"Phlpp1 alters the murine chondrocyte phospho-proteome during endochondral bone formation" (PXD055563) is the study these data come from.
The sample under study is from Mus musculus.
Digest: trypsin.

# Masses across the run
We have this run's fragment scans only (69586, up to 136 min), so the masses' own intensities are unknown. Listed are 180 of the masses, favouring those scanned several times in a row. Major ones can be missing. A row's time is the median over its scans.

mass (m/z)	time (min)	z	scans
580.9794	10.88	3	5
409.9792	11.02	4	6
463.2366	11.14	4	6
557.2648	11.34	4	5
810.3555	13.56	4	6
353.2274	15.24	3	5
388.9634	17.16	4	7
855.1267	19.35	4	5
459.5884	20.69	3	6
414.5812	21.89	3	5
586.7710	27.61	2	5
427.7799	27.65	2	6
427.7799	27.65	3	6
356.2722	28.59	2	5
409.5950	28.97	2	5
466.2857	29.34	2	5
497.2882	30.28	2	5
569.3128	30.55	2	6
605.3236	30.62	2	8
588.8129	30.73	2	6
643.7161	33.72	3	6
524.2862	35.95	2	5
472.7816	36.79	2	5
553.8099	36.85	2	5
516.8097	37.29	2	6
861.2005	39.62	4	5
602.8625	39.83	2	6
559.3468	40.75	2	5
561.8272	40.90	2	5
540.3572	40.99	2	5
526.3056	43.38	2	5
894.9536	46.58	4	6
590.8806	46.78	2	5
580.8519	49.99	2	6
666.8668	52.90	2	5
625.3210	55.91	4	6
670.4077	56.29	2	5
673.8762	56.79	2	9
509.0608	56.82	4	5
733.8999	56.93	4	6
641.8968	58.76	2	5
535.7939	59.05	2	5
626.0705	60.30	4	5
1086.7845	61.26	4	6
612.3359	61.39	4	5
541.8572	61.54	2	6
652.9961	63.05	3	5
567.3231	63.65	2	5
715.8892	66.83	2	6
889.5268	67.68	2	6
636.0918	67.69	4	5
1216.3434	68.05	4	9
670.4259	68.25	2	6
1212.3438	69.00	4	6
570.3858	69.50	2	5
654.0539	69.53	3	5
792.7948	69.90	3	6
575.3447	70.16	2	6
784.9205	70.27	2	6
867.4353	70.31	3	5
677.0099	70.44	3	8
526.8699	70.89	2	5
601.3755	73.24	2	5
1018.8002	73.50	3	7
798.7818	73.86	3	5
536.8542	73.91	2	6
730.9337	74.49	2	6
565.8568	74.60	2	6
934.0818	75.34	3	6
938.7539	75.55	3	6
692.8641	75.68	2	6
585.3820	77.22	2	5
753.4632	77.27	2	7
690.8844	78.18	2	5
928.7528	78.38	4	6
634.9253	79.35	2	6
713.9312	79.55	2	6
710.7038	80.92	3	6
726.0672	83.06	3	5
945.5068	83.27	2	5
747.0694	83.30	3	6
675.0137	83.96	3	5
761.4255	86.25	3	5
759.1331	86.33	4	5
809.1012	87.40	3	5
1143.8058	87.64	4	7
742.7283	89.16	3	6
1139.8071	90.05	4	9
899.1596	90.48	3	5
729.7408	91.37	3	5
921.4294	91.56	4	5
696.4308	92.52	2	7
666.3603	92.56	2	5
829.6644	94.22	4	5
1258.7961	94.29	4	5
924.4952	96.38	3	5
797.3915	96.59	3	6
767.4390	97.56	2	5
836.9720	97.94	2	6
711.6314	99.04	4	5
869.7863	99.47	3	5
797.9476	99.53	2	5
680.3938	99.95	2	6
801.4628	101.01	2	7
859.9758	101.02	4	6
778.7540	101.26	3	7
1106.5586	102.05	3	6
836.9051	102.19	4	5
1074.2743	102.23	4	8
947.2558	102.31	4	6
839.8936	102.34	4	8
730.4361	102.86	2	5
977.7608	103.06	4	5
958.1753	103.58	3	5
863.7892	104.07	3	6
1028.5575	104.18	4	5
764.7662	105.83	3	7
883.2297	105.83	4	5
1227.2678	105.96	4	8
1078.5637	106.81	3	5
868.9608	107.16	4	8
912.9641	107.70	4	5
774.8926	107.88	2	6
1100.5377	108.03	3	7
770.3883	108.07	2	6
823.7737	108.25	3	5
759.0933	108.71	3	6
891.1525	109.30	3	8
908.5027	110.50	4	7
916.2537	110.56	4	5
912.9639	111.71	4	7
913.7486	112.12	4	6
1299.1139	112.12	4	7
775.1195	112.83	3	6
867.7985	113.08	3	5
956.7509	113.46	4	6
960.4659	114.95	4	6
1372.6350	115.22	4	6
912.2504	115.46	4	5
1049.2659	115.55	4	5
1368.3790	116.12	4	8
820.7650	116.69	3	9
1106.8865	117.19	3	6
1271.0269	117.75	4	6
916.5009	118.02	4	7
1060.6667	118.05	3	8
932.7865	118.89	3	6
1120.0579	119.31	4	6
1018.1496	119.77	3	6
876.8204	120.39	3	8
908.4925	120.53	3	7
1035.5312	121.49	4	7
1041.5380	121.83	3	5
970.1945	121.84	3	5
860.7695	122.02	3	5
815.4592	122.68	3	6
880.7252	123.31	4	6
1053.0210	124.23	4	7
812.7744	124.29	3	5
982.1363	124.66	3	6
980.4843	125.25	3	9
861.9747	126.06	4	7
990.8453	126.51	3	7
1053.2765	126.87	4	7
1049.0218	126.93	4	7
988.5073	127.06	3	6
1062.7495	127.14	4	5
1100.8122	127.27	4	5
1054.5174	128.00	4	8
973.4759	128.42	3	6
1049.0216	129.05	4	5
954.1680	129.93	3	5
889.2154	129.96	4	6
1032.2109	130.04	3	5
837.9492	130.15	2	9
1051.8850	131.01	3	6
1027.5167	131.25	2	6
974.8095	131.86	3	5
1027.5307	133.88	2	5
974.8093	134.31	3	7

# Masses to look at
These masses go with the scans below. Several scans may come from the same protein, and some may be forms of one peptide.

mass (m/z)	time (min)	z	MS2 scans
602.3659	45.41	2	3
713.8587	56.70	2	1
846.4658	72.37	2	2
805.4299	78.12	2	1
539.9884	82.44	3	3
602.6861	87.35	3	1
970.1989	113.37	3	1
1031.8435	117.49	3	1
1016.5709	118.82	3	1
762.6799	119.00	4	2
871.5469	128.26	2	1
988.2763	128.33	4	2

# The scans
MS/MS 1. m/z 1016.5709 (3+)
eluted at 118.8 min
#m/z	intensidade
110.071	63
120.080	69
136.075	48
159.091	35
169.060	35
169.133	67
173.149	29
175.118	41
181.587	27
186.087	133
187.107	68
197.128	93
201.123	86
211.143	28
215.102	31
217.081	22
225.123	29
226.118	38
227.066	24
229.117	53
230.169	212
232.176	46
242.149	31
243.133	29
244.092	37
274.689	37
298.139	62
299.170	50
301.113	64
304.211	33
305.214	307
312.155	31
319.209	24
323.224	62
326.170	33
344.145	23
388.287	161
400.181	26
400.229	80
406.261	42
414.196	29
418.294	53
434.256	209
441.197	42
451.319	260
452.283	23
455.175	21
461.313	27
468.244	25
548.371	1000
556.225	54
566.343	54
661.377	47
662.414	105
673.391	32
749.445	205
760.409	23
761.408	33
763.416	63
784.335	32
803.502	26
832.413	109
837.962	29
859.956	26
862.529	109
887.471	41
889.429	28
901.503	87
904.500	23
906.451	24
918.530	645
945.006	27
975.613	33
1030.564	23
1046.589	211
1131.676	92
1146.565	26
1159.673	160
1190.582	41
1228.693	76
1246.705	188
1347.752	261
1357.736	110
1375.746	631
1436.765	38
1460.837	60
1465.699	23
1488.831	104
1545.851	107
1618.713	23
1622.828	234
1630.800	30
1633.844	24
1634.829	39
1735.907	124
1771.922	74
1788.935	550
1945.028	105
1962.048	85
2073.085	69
Top candidate: [+304.2071]-RQTLDQLSEIGQDVGQLLSNPK[+304.2071] (almost certain, 99%)
Protein: Utrophin (Utrn, E9Q6R7)
Peaks accounted for:
m/z 451.319: y1
m/z 548.371: y2
m/z 274.689: y2^2
m/z 662.414: y3
m/z 749.445: y4
m/z 862.529: y5
m/z 975.613: y6
m/z 901.503: y14^2
m/z 461.313: b1
m/z 803.502: b4
m/z 918.530: b5
m/z 1046.589: b6
m/z 1159.673: b7
m/z 1246.705: b8
m/z 1375.746: b9
m/z 1488.831: b10
m/z 1545.851: b11
m/z 1788.935: b13
m/z 1945.028: b15
m/z 2073.085: b16
m/z 673.391: b3-17
m/z 1228.693: b8-18
m/z 1357.736: b9-18
m/z 1771.922: b13-17
m/z 1131.676: a7
m/z 1347.752: a9
m/z 1460.837: a10
m/z 186.087: GQ internal
m/z 187.107: DV-28 internal
m/z 201.123: LS internal
m/z 215.102: DV internal
m/z 217.081: SE internal
m/z 225.123: EI-18 internal
m/z 229.117: LD internal
m/z 242.149: QL internal
m/z 243.133: EI internal
m/z 244.092: DQ internal
m/z 299.170: IGQ internal
m/z 301.113: GQD internal
m/z 400.181: GQDV internal
m/z 414.196: IGQD internal
m/z 305.214: whole tag

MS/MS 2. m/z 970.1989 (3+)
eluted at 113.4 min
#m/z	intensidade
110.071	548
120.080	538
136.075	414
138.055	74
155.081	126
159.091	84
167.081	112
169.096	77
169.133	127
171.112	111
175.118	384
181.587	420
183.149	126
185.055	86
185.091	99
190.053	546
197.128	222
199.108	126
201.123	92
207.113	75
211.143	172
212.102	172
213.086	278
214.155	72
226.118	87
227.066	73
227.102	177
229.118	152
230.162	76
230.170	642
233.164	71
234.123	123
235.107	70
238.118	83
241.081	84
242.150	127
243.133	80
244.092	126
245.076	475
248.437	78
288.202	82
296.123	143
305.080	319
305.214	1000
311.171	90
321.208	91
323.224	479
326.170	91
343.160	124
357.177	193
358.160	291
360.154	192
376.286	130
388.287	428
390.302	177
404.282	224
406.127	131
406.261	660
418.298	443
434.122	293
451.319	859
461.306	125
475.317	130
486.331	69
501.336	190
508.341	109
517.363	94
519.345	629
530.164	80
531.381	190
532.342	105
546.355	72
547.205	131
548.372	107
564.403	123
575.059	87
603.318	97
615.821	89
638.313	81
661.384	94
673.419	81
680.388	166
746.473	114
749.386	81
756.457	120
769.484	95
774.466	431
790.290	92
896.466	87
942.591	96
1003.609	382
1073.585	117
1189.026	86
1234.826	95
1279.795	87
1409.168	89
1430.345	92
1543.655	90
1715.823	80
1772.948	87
Top candidate: [+42.0106]-M[+15.9949]DELQDVQLTEIK[+304.2071]PLLNDK[+304.2071] (more likely than not, 75%); else something else (less likely, 25%)
Protein: Protein NDRG3 (Ndrg3, Q9QYF9), if the peptide is right
Peaks accounted for:
m/z 451.319: y1
m/z 680.388: y3
m/z 1003.609: y6
m/z 190.053: b1
m/z 305.080: b2
m/z 434.122: b3
m/z 547.205: b4
m/z 790.290: b6
m/z 241.081: b2-64
m/z 406.127: a3
m/z 305.214: whole tag

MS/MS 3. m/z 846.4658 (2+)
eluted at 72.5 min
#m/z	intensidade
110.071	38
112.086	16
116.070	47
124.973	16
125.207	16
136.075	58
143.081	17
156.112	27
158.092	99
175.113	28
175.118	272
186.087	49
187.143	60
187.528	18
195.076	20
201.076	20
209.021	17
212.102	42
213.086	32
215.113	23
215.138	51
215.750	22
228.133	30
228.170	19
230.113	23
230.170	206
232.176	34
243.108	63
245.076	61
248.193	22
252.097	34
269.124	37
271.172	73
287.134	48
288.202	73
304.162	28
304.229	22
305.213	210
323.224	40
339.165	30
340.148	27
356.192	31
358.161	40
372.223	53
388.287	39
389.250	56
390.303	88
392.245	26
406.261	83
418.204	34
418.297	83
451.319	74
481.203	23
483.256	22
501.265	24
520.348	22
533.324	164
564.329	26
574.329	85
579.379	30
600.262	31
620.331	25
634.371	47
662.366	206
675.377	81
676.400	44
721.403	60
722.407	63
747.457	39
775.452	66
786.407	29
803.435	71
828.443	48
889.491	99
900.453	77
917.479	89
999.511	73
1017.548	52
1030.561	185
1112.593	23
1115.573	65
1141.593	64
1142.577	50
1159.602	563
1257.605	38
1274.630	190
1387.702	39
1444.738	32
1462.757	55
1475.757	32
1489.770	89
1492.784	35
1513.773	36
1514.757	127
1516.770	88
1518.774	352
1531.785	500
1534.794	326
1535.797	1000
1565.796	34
Top candidate: [+304.2071]-LDELNQTGQTLR (almost certain, 99%)
Protein: Utrophin (Utrn, E9Q6R7)
Peaks accounted for:
m/z 175.118: y1
m/z 288.202: y2
m/z 389.250: y3
m/z 574.329: y5
m/z 675.377: y6
m/z 803.435: y7
m/z 917.479: y8
m/z 1030.561: y9
m/z 1159.602: y10
m/z 1274.630: y11
m/z 418.297: b1
m/z 533.324: b2
m/z 662.366: b3
m/z 775.452: b4
m/z 889.491: b5
m/z 1017.548: b6
m/z 158.092: y1-17
m/z 271.172: y2-17
m/z 372.223: y3-17
m/z 786.407: y7-17
m/z 900.453: y8-17
m/z 1141.593: y10-18
m/z 1142.577: y10-17
m/z 1257.605: y11-17
m/z 1387.702: b10-17
m/z 390.303: a1
m/z 634.371: a3
m/z 747.457: a4
m/z 269.124: QTG-18 internal
m/z 287.134: QTG internal
m/z 340.148: DEL-18 internal
m/z 356.192: LNQ internal
m/z 358.161: DEL internal
m/z 112.086: imm(R-17)
m/z 305.213: whole tag

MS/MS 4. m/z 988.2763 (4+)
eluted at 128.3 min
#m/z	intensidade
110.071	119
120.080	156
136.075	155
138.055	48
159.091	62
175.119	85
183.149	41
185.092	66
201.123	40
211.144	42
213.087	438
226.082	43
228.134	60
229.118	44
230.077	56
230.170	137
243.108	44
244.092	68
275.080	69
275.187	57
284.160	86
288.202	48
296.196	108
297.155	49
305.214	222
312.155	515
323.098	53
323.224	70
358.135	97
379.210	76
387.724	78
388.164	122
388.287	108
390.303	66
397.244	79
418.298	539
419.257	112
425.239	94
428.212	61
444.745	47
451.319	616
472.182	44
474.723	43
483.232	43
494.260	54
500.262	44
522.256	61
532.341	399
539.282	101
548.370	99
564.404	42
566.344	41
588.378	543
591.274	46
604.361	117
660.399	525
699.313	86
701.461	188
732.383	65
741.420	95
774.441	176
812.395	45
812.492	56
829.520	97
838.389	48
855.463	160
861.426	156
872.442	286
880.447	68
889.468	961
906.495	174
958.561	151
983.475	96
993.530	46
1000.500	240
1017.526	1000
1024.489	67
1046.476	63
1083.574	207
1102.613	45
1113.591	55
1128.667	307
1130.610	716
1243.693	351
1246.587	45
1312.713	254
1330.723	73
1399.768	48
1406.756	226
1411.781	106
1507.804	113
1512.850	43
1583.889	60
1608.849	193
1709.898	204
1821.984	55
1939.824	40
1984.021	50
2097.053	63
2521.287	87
Top candidate: [+304.2071]-LNQNDQLLSVPDVINC[+57.0215]LTTTYDGLEQLHK[+304.2071] (almost certain, 99%)
Protein: Utrophin (Utrn, E9Q6R7)
Peaks accounted for:
m/z 451.319: y1
m/z 588.378: y2
m/z 701.461: y3
m/z 829.520: y4
m/z 958.561: y5
m/z 1128.667: y7
m/z 1406.756: y9
m/z 1507.804: y10
m/z 1608.849: y11
m/z 1709.898: y12
m/z 2097.053: y15
m/z 2521.287: y19
m/z 418.298: b1
m/z 532.341: b2
m/z 660.399: b3
m/z 774.441: b4
m/z 889.468: b5
m/z 1017.526: b6
m/z 1130.610: b7
m/z 1243.693: b8
m/z 1330.723: b9
m/z 812.492: y4-17
m/z 872.442: b5-17
m/z 1000.500: b6-17
m/z 1113.591: b7-17
m/z 1312.713: b9-18
m/z 1411.781: b10-18
m/z 390.303: a1
m/z 1102.613: a7
m/z 185.092: PD-28 internal
m/z 201.123: LS internal
m/z 213.087: PD internal
m/z 228.134: IN internal
m/z 230.077: ND internal
m/z 243.108: NQ internal
m/z 244.092: DQ internal
m/z 275.080: NC[+57.0215] internal
m/z 284.160: SVP internal
m/z 312.155: VPD internal
m/z 358.135: QND internal
m/z 379.210: QLH internal
m/z 388.164: INC[+57.0215] internal
m/z 397.244: LSVP internal
m/z 425.239: PDVI internal
m/z 428.212: GLEQ internal
m/z 539.282: PDVIN internal
m/z 699.313: PDVINC[+57.0215] internal
m/z 110.071: imm(H)
m/z 136.075: imm(Y)
m/z 305.214: whole tag

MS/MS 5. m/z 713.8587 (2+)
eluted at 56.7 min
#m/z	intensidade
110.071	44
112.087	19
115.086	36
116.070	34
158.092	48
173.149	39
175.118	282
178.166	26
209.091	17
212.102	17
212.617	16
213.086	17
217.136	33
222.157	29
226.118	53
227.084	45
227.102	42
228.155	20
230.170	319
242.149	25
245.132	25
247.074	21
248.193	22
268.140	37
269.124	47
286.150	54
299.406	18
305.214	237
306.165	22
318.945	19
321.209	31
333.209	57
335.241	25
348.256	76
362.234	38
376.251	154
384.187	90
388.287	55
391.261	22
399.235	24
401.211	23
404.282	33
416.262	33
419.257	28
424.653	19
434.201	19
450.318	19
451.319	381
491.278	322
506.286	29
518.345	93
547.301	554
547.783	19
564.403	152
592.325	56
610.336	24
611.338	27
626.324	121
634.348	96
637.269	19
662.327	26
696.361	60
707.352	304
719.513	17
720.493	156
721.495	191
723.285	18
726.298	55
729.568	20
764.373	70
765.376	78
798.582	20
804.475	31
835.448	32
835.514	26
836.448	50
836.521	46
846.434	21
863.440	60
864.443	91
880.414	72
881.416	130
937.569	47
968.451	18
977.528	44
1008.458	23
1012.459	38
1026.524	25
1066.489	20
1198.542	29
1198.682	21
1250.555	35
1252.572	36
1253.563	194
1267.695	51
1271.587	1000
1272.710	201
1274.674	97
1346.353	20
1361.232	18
Top candidate: [+304.2071]-GGSQMDMLQR (almost certain, 99%)
Protein: Utrophin (Utrn, E9Q6R7)
Peaks accounted for:
m/z 175.118: y1
m/z 416.262: y3
m/z 547.301: y4
m/z 662.327: y5
m/z 1008.458: y8
m/z 362.234: b1
m/z 419.257: b2
m/z 506.286: b3
m/z 634.348: b4
m/z 880.414: b6
m/z 158.092: y1-17
m/z 286.150: y2-17
m/z 399.235: y3-17
m/z 391.261: a2
m/z 112.087: imm(R-17)
m/z 305.214: whole tag

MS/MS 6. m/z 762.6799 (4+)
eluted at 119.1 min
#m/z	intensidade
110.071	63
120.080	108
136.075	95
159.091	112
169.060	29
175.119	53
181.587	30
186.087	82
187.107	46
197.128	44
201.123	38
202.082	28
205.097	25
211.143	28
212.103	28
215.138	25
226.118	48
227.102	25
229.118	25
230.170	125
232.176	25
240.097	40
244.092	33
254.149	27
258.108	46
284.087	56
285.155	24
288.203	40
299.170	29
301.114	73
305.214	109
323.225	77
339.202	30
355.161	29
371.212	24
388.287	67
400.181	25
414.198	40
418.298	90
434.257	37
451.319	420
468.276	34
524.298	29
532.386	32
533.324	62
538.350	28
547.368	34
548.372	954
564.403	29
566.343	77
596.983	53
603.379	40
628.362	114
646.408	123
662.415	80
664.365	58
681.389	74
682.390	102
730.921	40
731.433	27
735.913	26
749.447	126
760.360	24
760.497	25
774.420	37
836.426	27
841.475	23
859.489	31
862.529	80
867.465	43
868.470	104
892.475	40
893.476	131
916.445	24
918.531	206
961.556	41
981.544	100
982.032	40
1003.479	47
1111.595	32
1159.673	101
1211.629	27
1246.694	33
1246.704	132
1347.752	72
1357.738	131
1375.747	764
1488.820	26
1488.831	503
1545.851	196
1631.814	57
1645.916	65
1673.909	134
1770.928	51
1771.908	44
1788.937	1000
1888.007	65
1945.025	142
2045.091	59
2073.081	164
The same neutral mass as scan 1, in a different charge state and at about the same time. Shared peaks include scan 1's b13, b15, b16, y1, y2, y3, y4 and y5.
Top candidate: [+304.2071]-RQTLDQLSEIGQDVGQLLSNPK[+304.2071] (almost certain, 99%)
Protein: Utrophin (Utrn, E9Q6R7)
Peaks accounted for:
m/z 451.319: y1
m/z 548.372: y2
m/z 662.415: y3
m/z 749.447: y4
m/z 862.529: y5
m/z 918.531: b5
m/z 1159.673: b7
m/z 1246.704: b8
m/z 1375.747: b9
m/z 1488.831: b10
m/z 1545.851: b11
m/z 1673.909: b12
m/z 1788.937: b13
m/z 1888.007: b14
m/z 1945.025: b15
m/z 2073.081: b16
m/z 731.433: y4-18
m/z 1357.738: b9-18
m/z 735.913: b10-18^2
m/z 1770.928: b13-18
m/z 1771.908: b13-17
m/z 1347.752: a9
m/z 1645.916: a12
m/z 2045.091: a16
m/z 186.087: GQ internal
m/z 197.128: TL-18 internal
m/z 201.123: LS internal
m/z 202.082: SN internal
m/z 212.103: NP internal
m/z 215.138: TL internal
m/z 229.118: LD internal
m/z 244.092: DQ internal
m/z 285.155: VGQ internal
m/z 299.170: IGQ internal
m/z 301.114: GQD internal
m/z 400.181: GQDV internal
m/z 414.198: IGQD internal
m/z 305.214: whole tag

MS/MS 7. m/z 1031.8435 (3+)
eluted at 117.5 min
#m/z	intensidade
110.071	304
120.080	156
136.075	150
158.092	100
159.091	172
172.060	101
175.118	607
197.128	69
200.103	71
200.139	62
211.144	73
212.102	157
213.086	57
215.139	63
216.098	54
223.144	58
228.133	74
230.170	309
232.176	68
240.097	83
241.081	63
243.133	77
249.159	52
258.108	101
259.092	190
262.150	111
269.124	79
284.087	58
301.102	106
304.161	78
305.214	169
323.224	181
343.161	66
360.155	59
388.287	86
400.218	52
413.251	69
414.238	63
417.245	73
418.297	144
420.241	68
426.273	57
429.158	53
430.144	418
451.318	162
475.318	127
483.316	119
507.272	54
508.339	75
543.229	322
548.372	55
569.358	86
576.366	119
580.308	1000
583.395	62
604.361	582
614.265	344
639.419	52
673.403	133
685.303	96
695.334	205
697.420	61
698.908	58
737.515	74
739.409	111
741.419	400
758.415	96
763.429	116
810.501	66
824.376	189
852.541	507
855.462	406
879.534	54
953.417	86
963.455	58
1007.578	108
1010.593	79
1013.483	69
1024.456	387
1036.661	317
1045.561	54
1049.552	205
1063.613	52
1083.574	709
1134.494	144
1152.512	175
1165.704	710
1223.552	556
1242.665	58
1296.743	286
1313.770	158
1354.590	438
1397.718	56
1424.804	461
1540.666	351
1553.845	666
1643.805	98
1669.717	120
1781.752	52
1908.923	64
Top candidate: [+304.2071]-K[+304.2071]DLAEMQEWMAQAEEDYLER (almost certain, 99%)
Protein: Utrophin (Utrn, E9Q6R7)
Peaks accounted for:
m/z 175.118: y1
m/z 304.161: y2
m/z 417.245: y3
m/z 580.308: y4
m/z 695.334: y5
m/z 824.376: y6
m/z 953.417: y7
m/z 1024.456: y8
m/z 1152.512: y9
m/z 1223.552: y10
m/z 1354.590: y11
m/z 1540.666: y12
m/z 1669.717: y13
m/z 737.515: b1
m/z 852.541: b2
m/z 483.316: b3^2
m/z 1036.661: b4
m/z 1165.704: b5
m/z 1296.743: b6
m/z 1424.804: b7
m/z 1553.845: b8
m/z 158.092: y1-17
m/z 400.218: y3-17
m/z 1134.494: y9-18
m/z 200.103: AQ internal
m/z 215.139: LE-28 internal
m/z 240.097: QE-18 internal
m/z 241.081: EE-18 internal
m/z 243.133: LE internal
m/z 258.108: QE internal
m/z 259.092: EE internal
m/z 136.075: imm(Y)
m/z 159.091: imm(W)
m/z 305.214: whole tag

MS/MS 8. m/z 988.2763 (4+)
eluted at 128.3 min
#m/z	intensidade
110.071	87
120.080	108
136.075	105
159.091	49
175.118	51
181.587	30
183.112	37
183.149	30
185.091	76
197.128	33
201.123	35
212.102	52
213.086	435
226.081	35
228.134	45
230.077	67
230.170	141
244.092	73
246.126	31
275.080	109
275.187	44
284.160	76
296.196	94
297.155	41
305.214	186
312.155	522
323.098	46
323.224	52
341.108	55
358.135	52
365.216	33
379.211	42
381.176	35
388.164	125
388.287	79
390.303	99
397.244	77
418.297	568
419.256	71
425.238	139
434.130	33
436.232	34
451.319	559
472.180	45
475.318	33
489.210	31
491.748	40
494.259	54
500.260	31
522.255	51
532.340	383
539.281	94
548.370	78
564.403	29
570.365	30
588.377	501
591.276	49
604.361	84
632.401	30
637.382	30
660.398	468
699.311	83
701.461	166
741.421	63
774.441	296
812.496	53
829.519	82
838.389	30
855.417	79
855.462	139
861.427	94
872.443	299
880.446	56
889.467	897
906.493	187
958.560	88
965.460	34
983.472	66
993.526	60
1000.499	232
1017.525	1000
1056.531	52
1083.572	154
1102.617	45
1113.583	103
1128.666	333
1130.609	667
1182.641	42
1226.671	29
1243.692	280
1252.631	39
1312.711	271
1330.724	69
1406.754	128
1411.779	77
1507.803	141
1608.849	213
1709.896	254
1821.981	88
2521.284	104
The same precursor as scan 4 and at about the same time. The peaks in common include scan 4's y4, y5, y7, y9, y10, y11, y12 and y19.
Top candidate: [+304.2071]-LNQNDQLLSVPDVINC[+57.0215]LTTTYDGLEQLHK[+304.2071] (almost certain, 99%)
Protein: Utrophin (Utrn, E9Q6R7)
Peaks accounted for:
m/z 451.319: y1
m/z 588.377: y2
m/z 701.461: y3
m/z 829.519: y4
m/z 958.560: y5
m/z 1128.666: y7
m/z 1406.754: y9
m/z 1507.803: y10
m/z 1608.849: y11
m/z 1709.896: y12
m/z 2521.284: y19
m/z 418.297: b1
m/z 532.340: b2
m/z 660.398: b3
m/z 774.441: b4
m/z 889.467: b5
m/z 1017.525: b6
m/z 1130.609: b7
m/z 1243.692: b8
m/z 1330.724: b9
m/z 570.365: y2-18
m/z 812.496: y4-17
m/z 1252.631: y19-17^2
m/z 872.443: b5-17
m/z 1000.499: b6-17
m/z 1113.583: b7-17
m/z 1226.671: b8-17
m/z 1312.711: b9-18
m/z 1411.779: b10-18
m/z 390.303: a1
m/z 632.401: a3
m/z 1102.617: a7
m/z 183.112: LS-18 internal
m/z 185.091: PD-28 internal
m/z 197.128: VP internal
m/z 201.123: LS internal
m/z 213.086: PD internal
m/z 228.134: IN internal
m/z 230.077: ND internal
m/z 244.092: DQ internal
m/z 275.080: NC[+57.0215] internal
m/z 284.160: SVP internal
m/z 312.155: VPD internal
m/z 358.135: QND internal
m/z 388.164: INC[+57.0215] internal
m/z 397.244: LSVP internal
m/z 425.238: PDVI internal
m/z 472.180: NQND internal
m/z 489.210: NC[+57.0215]LT internal
m/z 539.281: PDVIN internal
m/z 699.311: PDVINC[+57.0215] internal
m/z 110.071: imm(H)
m/z 136.075: imm(Y)
m/z 305.214: whole tag

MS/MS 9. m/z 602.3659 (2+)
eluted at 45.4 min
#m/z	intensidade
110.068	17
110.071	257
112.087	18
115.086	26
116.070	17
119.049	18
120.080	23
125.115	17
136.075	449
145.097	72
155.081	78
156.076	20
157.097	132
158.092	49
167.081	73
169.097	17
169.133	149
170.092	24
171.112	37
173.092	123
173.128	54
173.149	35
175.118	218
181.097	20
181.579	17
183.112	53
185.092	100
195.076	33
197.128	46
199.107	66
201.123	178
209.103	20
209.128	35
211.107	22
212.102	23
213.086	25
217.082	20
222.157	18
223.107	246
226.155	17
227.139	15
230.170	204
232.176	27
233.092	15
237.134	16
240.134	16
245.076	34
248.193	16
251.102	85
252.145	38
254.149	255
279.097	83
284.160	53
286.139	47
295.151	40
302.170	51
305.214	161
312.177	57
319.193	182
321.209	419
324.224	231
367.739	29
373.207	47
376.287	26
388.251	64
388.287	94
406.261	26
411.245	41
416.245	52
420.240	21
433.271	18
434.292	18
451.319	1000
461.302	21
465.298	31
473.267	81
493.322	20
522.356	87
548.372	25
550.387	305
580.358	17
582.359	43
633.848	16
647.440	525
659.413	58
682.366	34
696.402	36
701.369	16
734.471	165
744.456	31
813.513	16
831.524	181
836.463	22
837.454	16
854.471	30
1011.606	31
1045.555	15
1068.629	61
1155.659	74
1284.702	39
Top candidate: unknown

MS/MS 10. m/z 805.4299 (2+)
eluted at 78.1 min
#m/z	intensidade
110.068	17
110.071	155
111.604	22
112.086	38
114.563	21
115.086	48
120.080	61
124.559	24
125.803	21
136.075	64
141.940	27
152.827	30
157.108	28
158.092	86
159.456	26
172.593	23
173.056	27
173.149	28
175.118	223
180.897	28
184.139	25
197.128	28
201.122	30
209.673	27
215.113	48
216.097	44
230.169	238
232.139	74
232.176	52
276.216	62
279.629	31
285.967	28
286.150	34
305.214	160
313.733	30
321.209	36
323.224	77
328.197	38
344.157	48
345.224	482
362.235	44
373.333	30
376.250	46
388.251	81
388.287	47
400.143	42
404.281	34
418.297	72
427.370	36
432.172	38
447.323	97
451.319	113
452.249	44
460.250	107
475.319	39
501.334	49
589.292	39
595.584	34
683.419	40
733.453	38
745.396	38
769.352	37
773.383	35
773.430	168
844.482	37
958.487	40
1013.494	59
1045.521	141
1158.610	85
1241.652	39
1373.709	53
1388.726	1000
Top candidate: [+304.2071]-M[+15.9949]ISQQLEDLGR (almost certain, 99%)
Protein: Utrophin (Utrn, E9Q6R7)
Peaks accounted for:
m/z 175.118: y1
m/z 232.139: y2
m/z 345.224: y3
m/z 460.250: y4
m/z 589.292: y5
m/z 958.487: y8
m/z 1045.521: y9
m/z 1158.610: y10
m/z 452.249: b1
m/z 157.108: y1-18
m/z 158.092: y1-17
m/z 215.113: y2-17
m/z 328.197: y3-17
m/z 501.334: b2-64
m/z 844.482: b5-64
m/z 773.430: precursor-64^2
m/z 344.157: SQQ internal
m/z 112.086: imm(R-17)
m/z 305.214: whole tag

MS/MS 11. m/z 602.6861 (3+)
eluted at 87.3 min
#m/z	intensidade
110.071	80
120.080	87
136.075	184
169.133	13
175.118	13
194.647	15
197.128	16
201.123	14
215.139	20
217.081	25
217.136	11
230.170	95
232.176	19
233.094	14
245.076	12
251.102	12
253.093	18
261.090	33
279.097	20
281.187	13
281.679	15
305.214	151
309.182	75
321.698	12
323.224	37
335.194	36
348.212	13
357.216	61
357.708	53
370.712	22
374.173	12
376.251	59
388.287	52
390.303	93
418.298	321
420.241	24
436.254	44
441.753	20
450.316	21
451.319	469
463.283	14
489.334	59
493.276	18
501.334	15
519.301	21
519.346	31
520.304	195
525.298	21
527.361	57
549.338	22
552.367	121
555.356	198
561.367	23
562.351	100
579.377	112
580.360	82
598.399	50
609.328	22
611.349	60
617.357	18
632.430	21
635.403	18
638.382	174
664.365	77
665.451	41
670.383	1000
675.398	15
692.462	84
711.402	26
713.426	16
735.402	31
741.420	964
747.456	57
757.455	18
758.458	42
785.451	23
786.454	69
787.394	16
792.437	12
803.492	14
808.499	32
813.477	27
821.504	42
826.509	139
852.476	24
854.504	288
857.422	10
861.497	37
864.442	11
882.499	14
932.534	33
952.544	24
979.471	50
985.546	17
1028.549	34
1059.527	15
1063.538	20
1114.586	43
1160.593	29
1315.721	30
Top candidate: [+304.2071]-LHDALMELQK[+304.2071] (almost certain, 99%)
Protein: Utrophin (Utrn, E9Q6R7)
Peaks accounted for:
m/z 451.319: y1
m/z 579.377: y2
m/z 692.462: y3
m/z 821.504: y4
m/z 952.544: y5
m/z 418.298: b1
m/z 555.356: b2
m/z 670.383: b3
m/z 741.420: b4
m/z 854.504: b5
m/z 985.546: b6
m/z 493.276: b6^2
m/z 1114.586: b7
m/z 561.367: y2-18
m/z 562.351: y2-17
m/z 281.679: y2-17^2
m/z 803.492: y4-18
m/z 390.303: a1
m/z 527.361: a2
m/z 713.426: a4
m/z 826.509: a5
m/z 233.094: ME-28 internal
m/z 253.093: HD internal
m/z 261.090: ME internal
m/z 374.173: LME internal
m/z 110.071: imm(H)
m/z 305.214: whole tag

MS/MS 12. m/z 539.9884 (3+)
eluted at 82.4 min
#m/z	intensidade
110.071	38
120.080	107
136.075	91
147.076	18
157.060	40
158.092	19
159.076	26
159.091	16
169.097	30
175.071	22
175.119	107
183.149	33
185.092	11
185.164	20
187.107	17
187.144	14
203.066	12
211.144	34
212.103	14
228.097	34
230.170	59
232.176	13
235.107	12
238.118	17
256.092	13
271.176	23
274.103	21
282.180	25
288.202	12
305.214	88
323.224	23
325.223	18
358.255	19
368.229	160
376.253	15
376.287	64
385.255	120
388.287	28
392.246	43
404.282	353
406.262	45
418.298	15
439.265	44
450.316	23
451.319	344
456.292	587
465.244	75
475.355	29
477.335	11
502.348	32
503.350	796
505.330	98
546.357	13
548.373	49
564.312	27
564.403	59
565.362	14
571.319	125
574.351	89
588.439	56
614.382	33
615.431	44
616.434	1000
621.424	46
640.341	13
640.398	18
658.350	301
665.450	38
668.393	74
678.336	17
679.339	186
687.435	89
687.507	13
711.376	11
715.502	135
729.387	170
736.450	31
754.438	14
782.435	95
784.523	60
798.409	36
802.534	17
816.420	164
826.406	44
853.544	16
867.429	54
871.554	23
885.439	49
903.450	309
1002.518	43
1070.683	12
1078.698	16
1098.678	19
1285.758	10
Top candidate: [+304.2071]-VVLVSSASDAPLR (almost certain, 99%)
Protein: Utrophin (Utrn, E9Q6R7)
Peaks accounted for:
m/z 175.119: y1
m/z 288.202: y2
m/z 385.255: y3
m/z 456.292: y4
m/z 571.319: y5
m/z 658.350: y6
m/z 729.387: y7
m/z 816.420: y8
m/z 903.450: y9
m/z 1002.518: y10
m/z 404.282: b1
m/z 503.350: b2
m/z 616.434: b3
m/z 715.502: b4
m/z 802.534: b5
m/z 158.092: y1-17
m/z 271.176: y2-17
m/z 368.229: y3-17
m/z 439.265: y4-17
m/z 640.341: y6-18
m/z 711.376: y7-18
m/z 798.409: y8-18
m/z 885.439: y9-18
m/z 784.523: b5-18
m/z 871.554: b6-18
m/z 376.287: a1
m/z 475.355: a2
m/z 588.439: a3
m/z 687.507: a4
m/z 147.076: SS-28 internal
m/z 157.060: SS-18 internal
m/z 159.076: SA internal
m/z 169.097: AP internal
m/z 175.071: SS internal
m/z 183.149: PL-28 internal
m/z 187.107: VS internal
m/z 203.066: SD internal
m/z 211.144: PL internal
m/z 256.092: ASD-18 internal
m/z 274.103: ASD internal
m/z 282.180: APL internal
m/z 305.214: whole tag

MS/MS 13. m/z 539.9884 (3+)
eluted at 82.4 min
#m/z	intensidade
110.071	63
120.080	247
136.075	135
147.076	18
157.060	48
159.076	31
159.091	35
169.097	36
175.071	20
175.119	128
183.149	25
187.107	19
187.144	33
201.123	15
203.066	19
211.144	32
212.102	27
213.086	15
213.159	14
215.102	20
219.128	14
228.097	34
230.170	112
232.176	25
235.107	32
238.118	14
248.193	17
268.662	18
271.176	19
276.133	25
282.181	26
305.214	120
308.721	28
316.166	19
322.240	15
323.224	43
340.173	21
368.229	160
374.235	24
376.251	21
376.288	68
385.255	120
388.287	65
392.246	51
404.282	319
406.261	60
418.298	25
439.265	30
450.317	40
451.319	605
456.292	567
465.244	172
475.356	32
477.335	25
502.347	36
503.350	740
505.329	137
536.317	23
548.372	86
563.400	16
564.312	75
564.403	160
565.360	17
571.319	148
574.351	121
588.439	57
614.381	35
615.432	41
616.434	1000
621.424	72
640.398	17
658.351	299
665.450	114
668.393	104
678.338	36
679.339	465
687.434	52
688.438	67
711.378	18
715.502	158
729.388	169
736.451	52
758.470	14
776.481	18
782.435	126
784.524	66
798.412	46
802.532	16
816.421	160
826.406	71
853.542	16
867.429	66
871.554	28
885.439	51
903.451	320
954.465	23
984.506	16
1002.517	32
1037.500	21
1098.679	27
Same precursor as scan 12 and at about the same time. The peaks in common include that scan's y3, y4, y5, y6, y7, y8, y9 and y10.
Top candidate: [+304.2071]-VVLVSSASDAPLR (almost certain, 99%)
Protein: Utrophin (Utrn, E9Q6R7)
Peaks accounted for:
m/z 175.119: y1
m/z 385.255: y3
m/z 456.292: y4
m/z 571.319: y5
m/z 658.351: y6
m/z 729.388: y7
m/z 816.421: y8
m/z 903.451: y9
m/z 1002.517: y10
m/z 404.282: b1
m/z 503.350: b2
m/z 616.434: b3
m/z 715.502: b4
m/z 802.532: b5
m/z 271.176: y2-17
m/z 368.229: y3-17
m/z 439.265: y4-17
m/z 711.378: y7-18
m/z 798.412: y8-18
m/z 885.439: y9-18
m/z 984.506: y10-18
m/z 784.524: b5-18
m/z 871.554: b6-18
m/z 376.288: a1
m/z 475.356: a2
m/z 588.439: a3
m/z 147.076: SS-28 internal
m/z 157.060: SS-18 internal
m/z 159.076: SA internal
m/z 169.097: AP internal
m/z 175.071: SS internal
m/z 183.149: PL-28 internal
m/z 187.107: VS internal
m/z 203.066: SD internal
m/z 211.144: PL internal
m/z 213.159: VL internal
m/z 282.181: APL internal
m/z 305.214: whole tag

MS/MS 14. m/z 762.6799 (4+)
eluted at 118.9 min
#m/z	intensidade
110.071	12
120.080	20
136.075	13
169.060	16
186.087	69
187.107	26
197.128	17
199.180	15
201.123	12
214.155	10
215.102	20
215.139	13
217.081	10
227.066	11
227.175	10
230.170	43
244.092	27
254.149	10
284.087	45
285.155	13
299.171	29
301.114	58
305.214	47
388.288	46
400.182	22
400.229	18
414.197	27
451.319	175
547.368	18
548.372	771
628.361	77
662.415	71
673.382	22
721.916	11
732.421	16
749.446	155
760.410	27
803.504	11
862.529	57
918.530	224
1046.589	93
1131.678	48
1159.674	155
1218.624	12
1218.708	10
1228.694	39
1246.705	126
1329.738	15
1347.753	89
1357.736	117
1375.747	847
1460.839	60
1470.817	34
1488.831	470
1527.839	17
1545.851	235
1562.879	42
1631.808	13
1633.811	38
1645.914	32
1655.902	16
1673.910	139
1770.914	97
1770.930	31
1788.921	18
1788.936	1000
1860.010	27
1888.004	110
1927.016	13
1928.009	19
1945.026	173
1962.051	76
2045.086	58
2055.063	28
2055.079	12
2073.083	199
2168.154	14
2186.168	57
Same precursor as scan 6 and at about the same time. Shared peaks include that scan's b14, b15, b16, y1, y2, y3, y4 and y5.
Top candidate: [+304.2071]-RQTLDQLSEIGQDVGQLLSNPK[+304.2071] (almost certain, 99%)
Protein: Utrophin (Utrn, E9Q6R7)
Peaks accounted for:
m/z 451.319: y1
m/z 548.372: y2
m/z 662.415: y3
m/z 749.446: y4
m/z 862.529: y5
m/z 803.504: b4
m/z 918.530: b5
m/z 1046.589: b6
m/z 1159.674: b7
m/z 1246.705: b8
m/z 1375.747: b9
m/z 1488.831: b10
m/z 1545.851: b11
m/z 1673.910: b12
m/z 1788.936: b13
m/z 1888.004: b14
m/z 1945.026: b15
m/z 2073.083: b16
m/z 2186.168: b17
m/z 732.421: y4-17
m/z 1228.694: b8-18
m/z 1357.736: b9-18
m/z 1470.817: b10-18
m/z 1527.839: b11-18
m/z 1655.902: b12-18
m/z 1770.930: b13-18
m/z 1927.016: b15-18
m/z 1928.009: b15-17
m/z 2055.079: b16-18
m/z 2168.154: b17-18
m/z 1131.678: a7
m/z 1218.708: a8
m/z 1347.753: a9
m/z 1460.839: a10
m/z 1645.914: a12
m/z 1860.010: a14
m/z 2045.086: a16
m/z 186.087: GQ internal
m/z 187.107: DV-28 internal
m/z 197.128: TL-18 internal
m/z 199.180: LL-28 internal
m/z 201.123: LS internal
m/z 215.102: DV internal
m/z 215.139: TL internal
m/z 217.081: SE internal
m/z 227.175: LL internal
m/z 244.092: DQ internal
m/z 285.155: VGQ internal
m/z 299.171: IGQ internal
m/z 301.114: GQD internal
m/z 400.182: GQDV internal
m/z 414.197: IGQD internal
m/z 305.214: whole tag

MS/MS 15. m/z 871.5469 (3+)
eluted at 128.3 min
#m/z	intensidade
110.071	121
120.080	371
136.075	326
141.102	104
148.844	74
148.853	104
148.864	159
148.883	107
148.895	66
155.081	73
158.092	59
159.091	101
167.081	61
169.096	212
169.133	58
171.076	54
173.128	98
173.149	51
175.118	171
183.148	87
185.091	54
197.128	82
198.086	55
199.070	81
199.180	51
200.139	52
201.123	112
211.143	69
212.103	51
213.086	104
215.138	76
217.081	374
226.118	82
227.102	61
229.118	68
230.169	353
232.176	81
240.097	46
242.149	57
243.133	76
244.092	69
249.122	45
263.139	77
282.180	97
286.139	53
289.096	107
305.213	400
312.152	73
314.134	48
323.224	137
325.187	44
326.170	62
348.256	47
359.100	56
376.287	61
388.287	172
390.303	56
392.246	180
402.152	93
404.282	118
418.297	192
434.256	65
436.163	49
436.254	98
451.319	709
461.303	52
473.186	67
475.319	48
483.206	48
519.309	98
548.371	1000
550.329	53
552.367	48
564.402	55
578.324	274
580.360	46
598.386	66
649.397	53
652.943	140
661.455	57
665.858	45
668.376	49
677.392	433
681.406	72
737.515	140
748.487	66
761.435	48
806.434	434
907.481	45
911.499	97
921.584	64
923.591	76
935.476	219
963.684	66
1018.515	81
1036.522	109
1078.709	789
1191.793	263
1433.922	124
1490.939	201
Top candidate: [+304.2071]-K[+304.2071]LLDLLEGLTGTSLPK[+304.2071] with an M+2 precursor (almost certain, 99%)
Protein: Utrophin (Utrn, E9Q6R7)
Peaks accounted for:
m/z 451.319: y1
m/z 548.371: y2
m/z 661.455: y3
m/z 748.487: y4
m/z 737.515: b1
m/z 963.684: b3
m/z 1078.709: b4
m/z 1191.793: b5
m/z 652.943: b6^2
m/z 1433.922: b7
m/z 1490.939: b8
m/z 305.213: whole tag

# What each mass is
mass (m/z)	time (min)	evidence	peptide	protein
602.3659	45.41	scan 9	unknown	-
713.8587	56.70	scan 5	[+304.2071]-GGSQMDMLQR	Utrn
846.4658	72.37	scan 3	[+304.2071]-LDELNQTGQTLR	Utrn
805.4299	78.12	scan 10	[+304.2071]-M[+15.9949]ISQQLEDLGR	Utrn
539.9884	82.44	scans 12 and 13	[+304.2071]-VVLVSSASDAPLR	Utrn
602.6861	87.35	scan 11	[+304.2071]-LHDALMELQK[+304.2071]	Utrn
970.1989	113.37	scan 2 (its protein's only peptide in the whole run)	[+42.0106]-M[+15.9949]DELQDVQLTEIK[+304.2071]PLLNDK[+304.2071] (uncertain)	Ndrg3, if the peptide is right (rests on one peptide)
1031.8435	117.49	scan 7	[+304.2071]-K[+304.2071]DLAEMQEWMAQAEEDYLER	Utrn
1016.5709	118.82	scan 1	[+304.2071]-RQTLDQLSEIGQDVGQLLSNPK[+304.2071]	Utrn
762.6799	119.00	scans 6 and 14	[+304.2071]-RQTLDQLSEIGQDVGQLLSNPK[+304.2071]	Utrn
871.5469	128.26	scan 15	[+304.2071]-K[+304.2071]LLDLLEGLTGTSLPK[+304.2071] with an M+2 precursor	Utrn
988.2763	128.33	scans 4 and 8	[+304.2071]-LNQNDQLLSVPDVINC[+57.0215]LTTTYDGLEQLHK[+304.2071]	Utrn

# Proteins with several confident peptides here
- Scans 1, 3, 4, 5, 6, 7, 8, 10, 11, 12, 13, 14 and 15: 9 peptides of Utrophin (Utrn, E9Q6R7). These scans cover residues 65-80, 415-424, 584-605, 745-756, 782-792, 1132-1151, 1413-1422, 2206-2218 and 2893-2921 of its 3430 residues.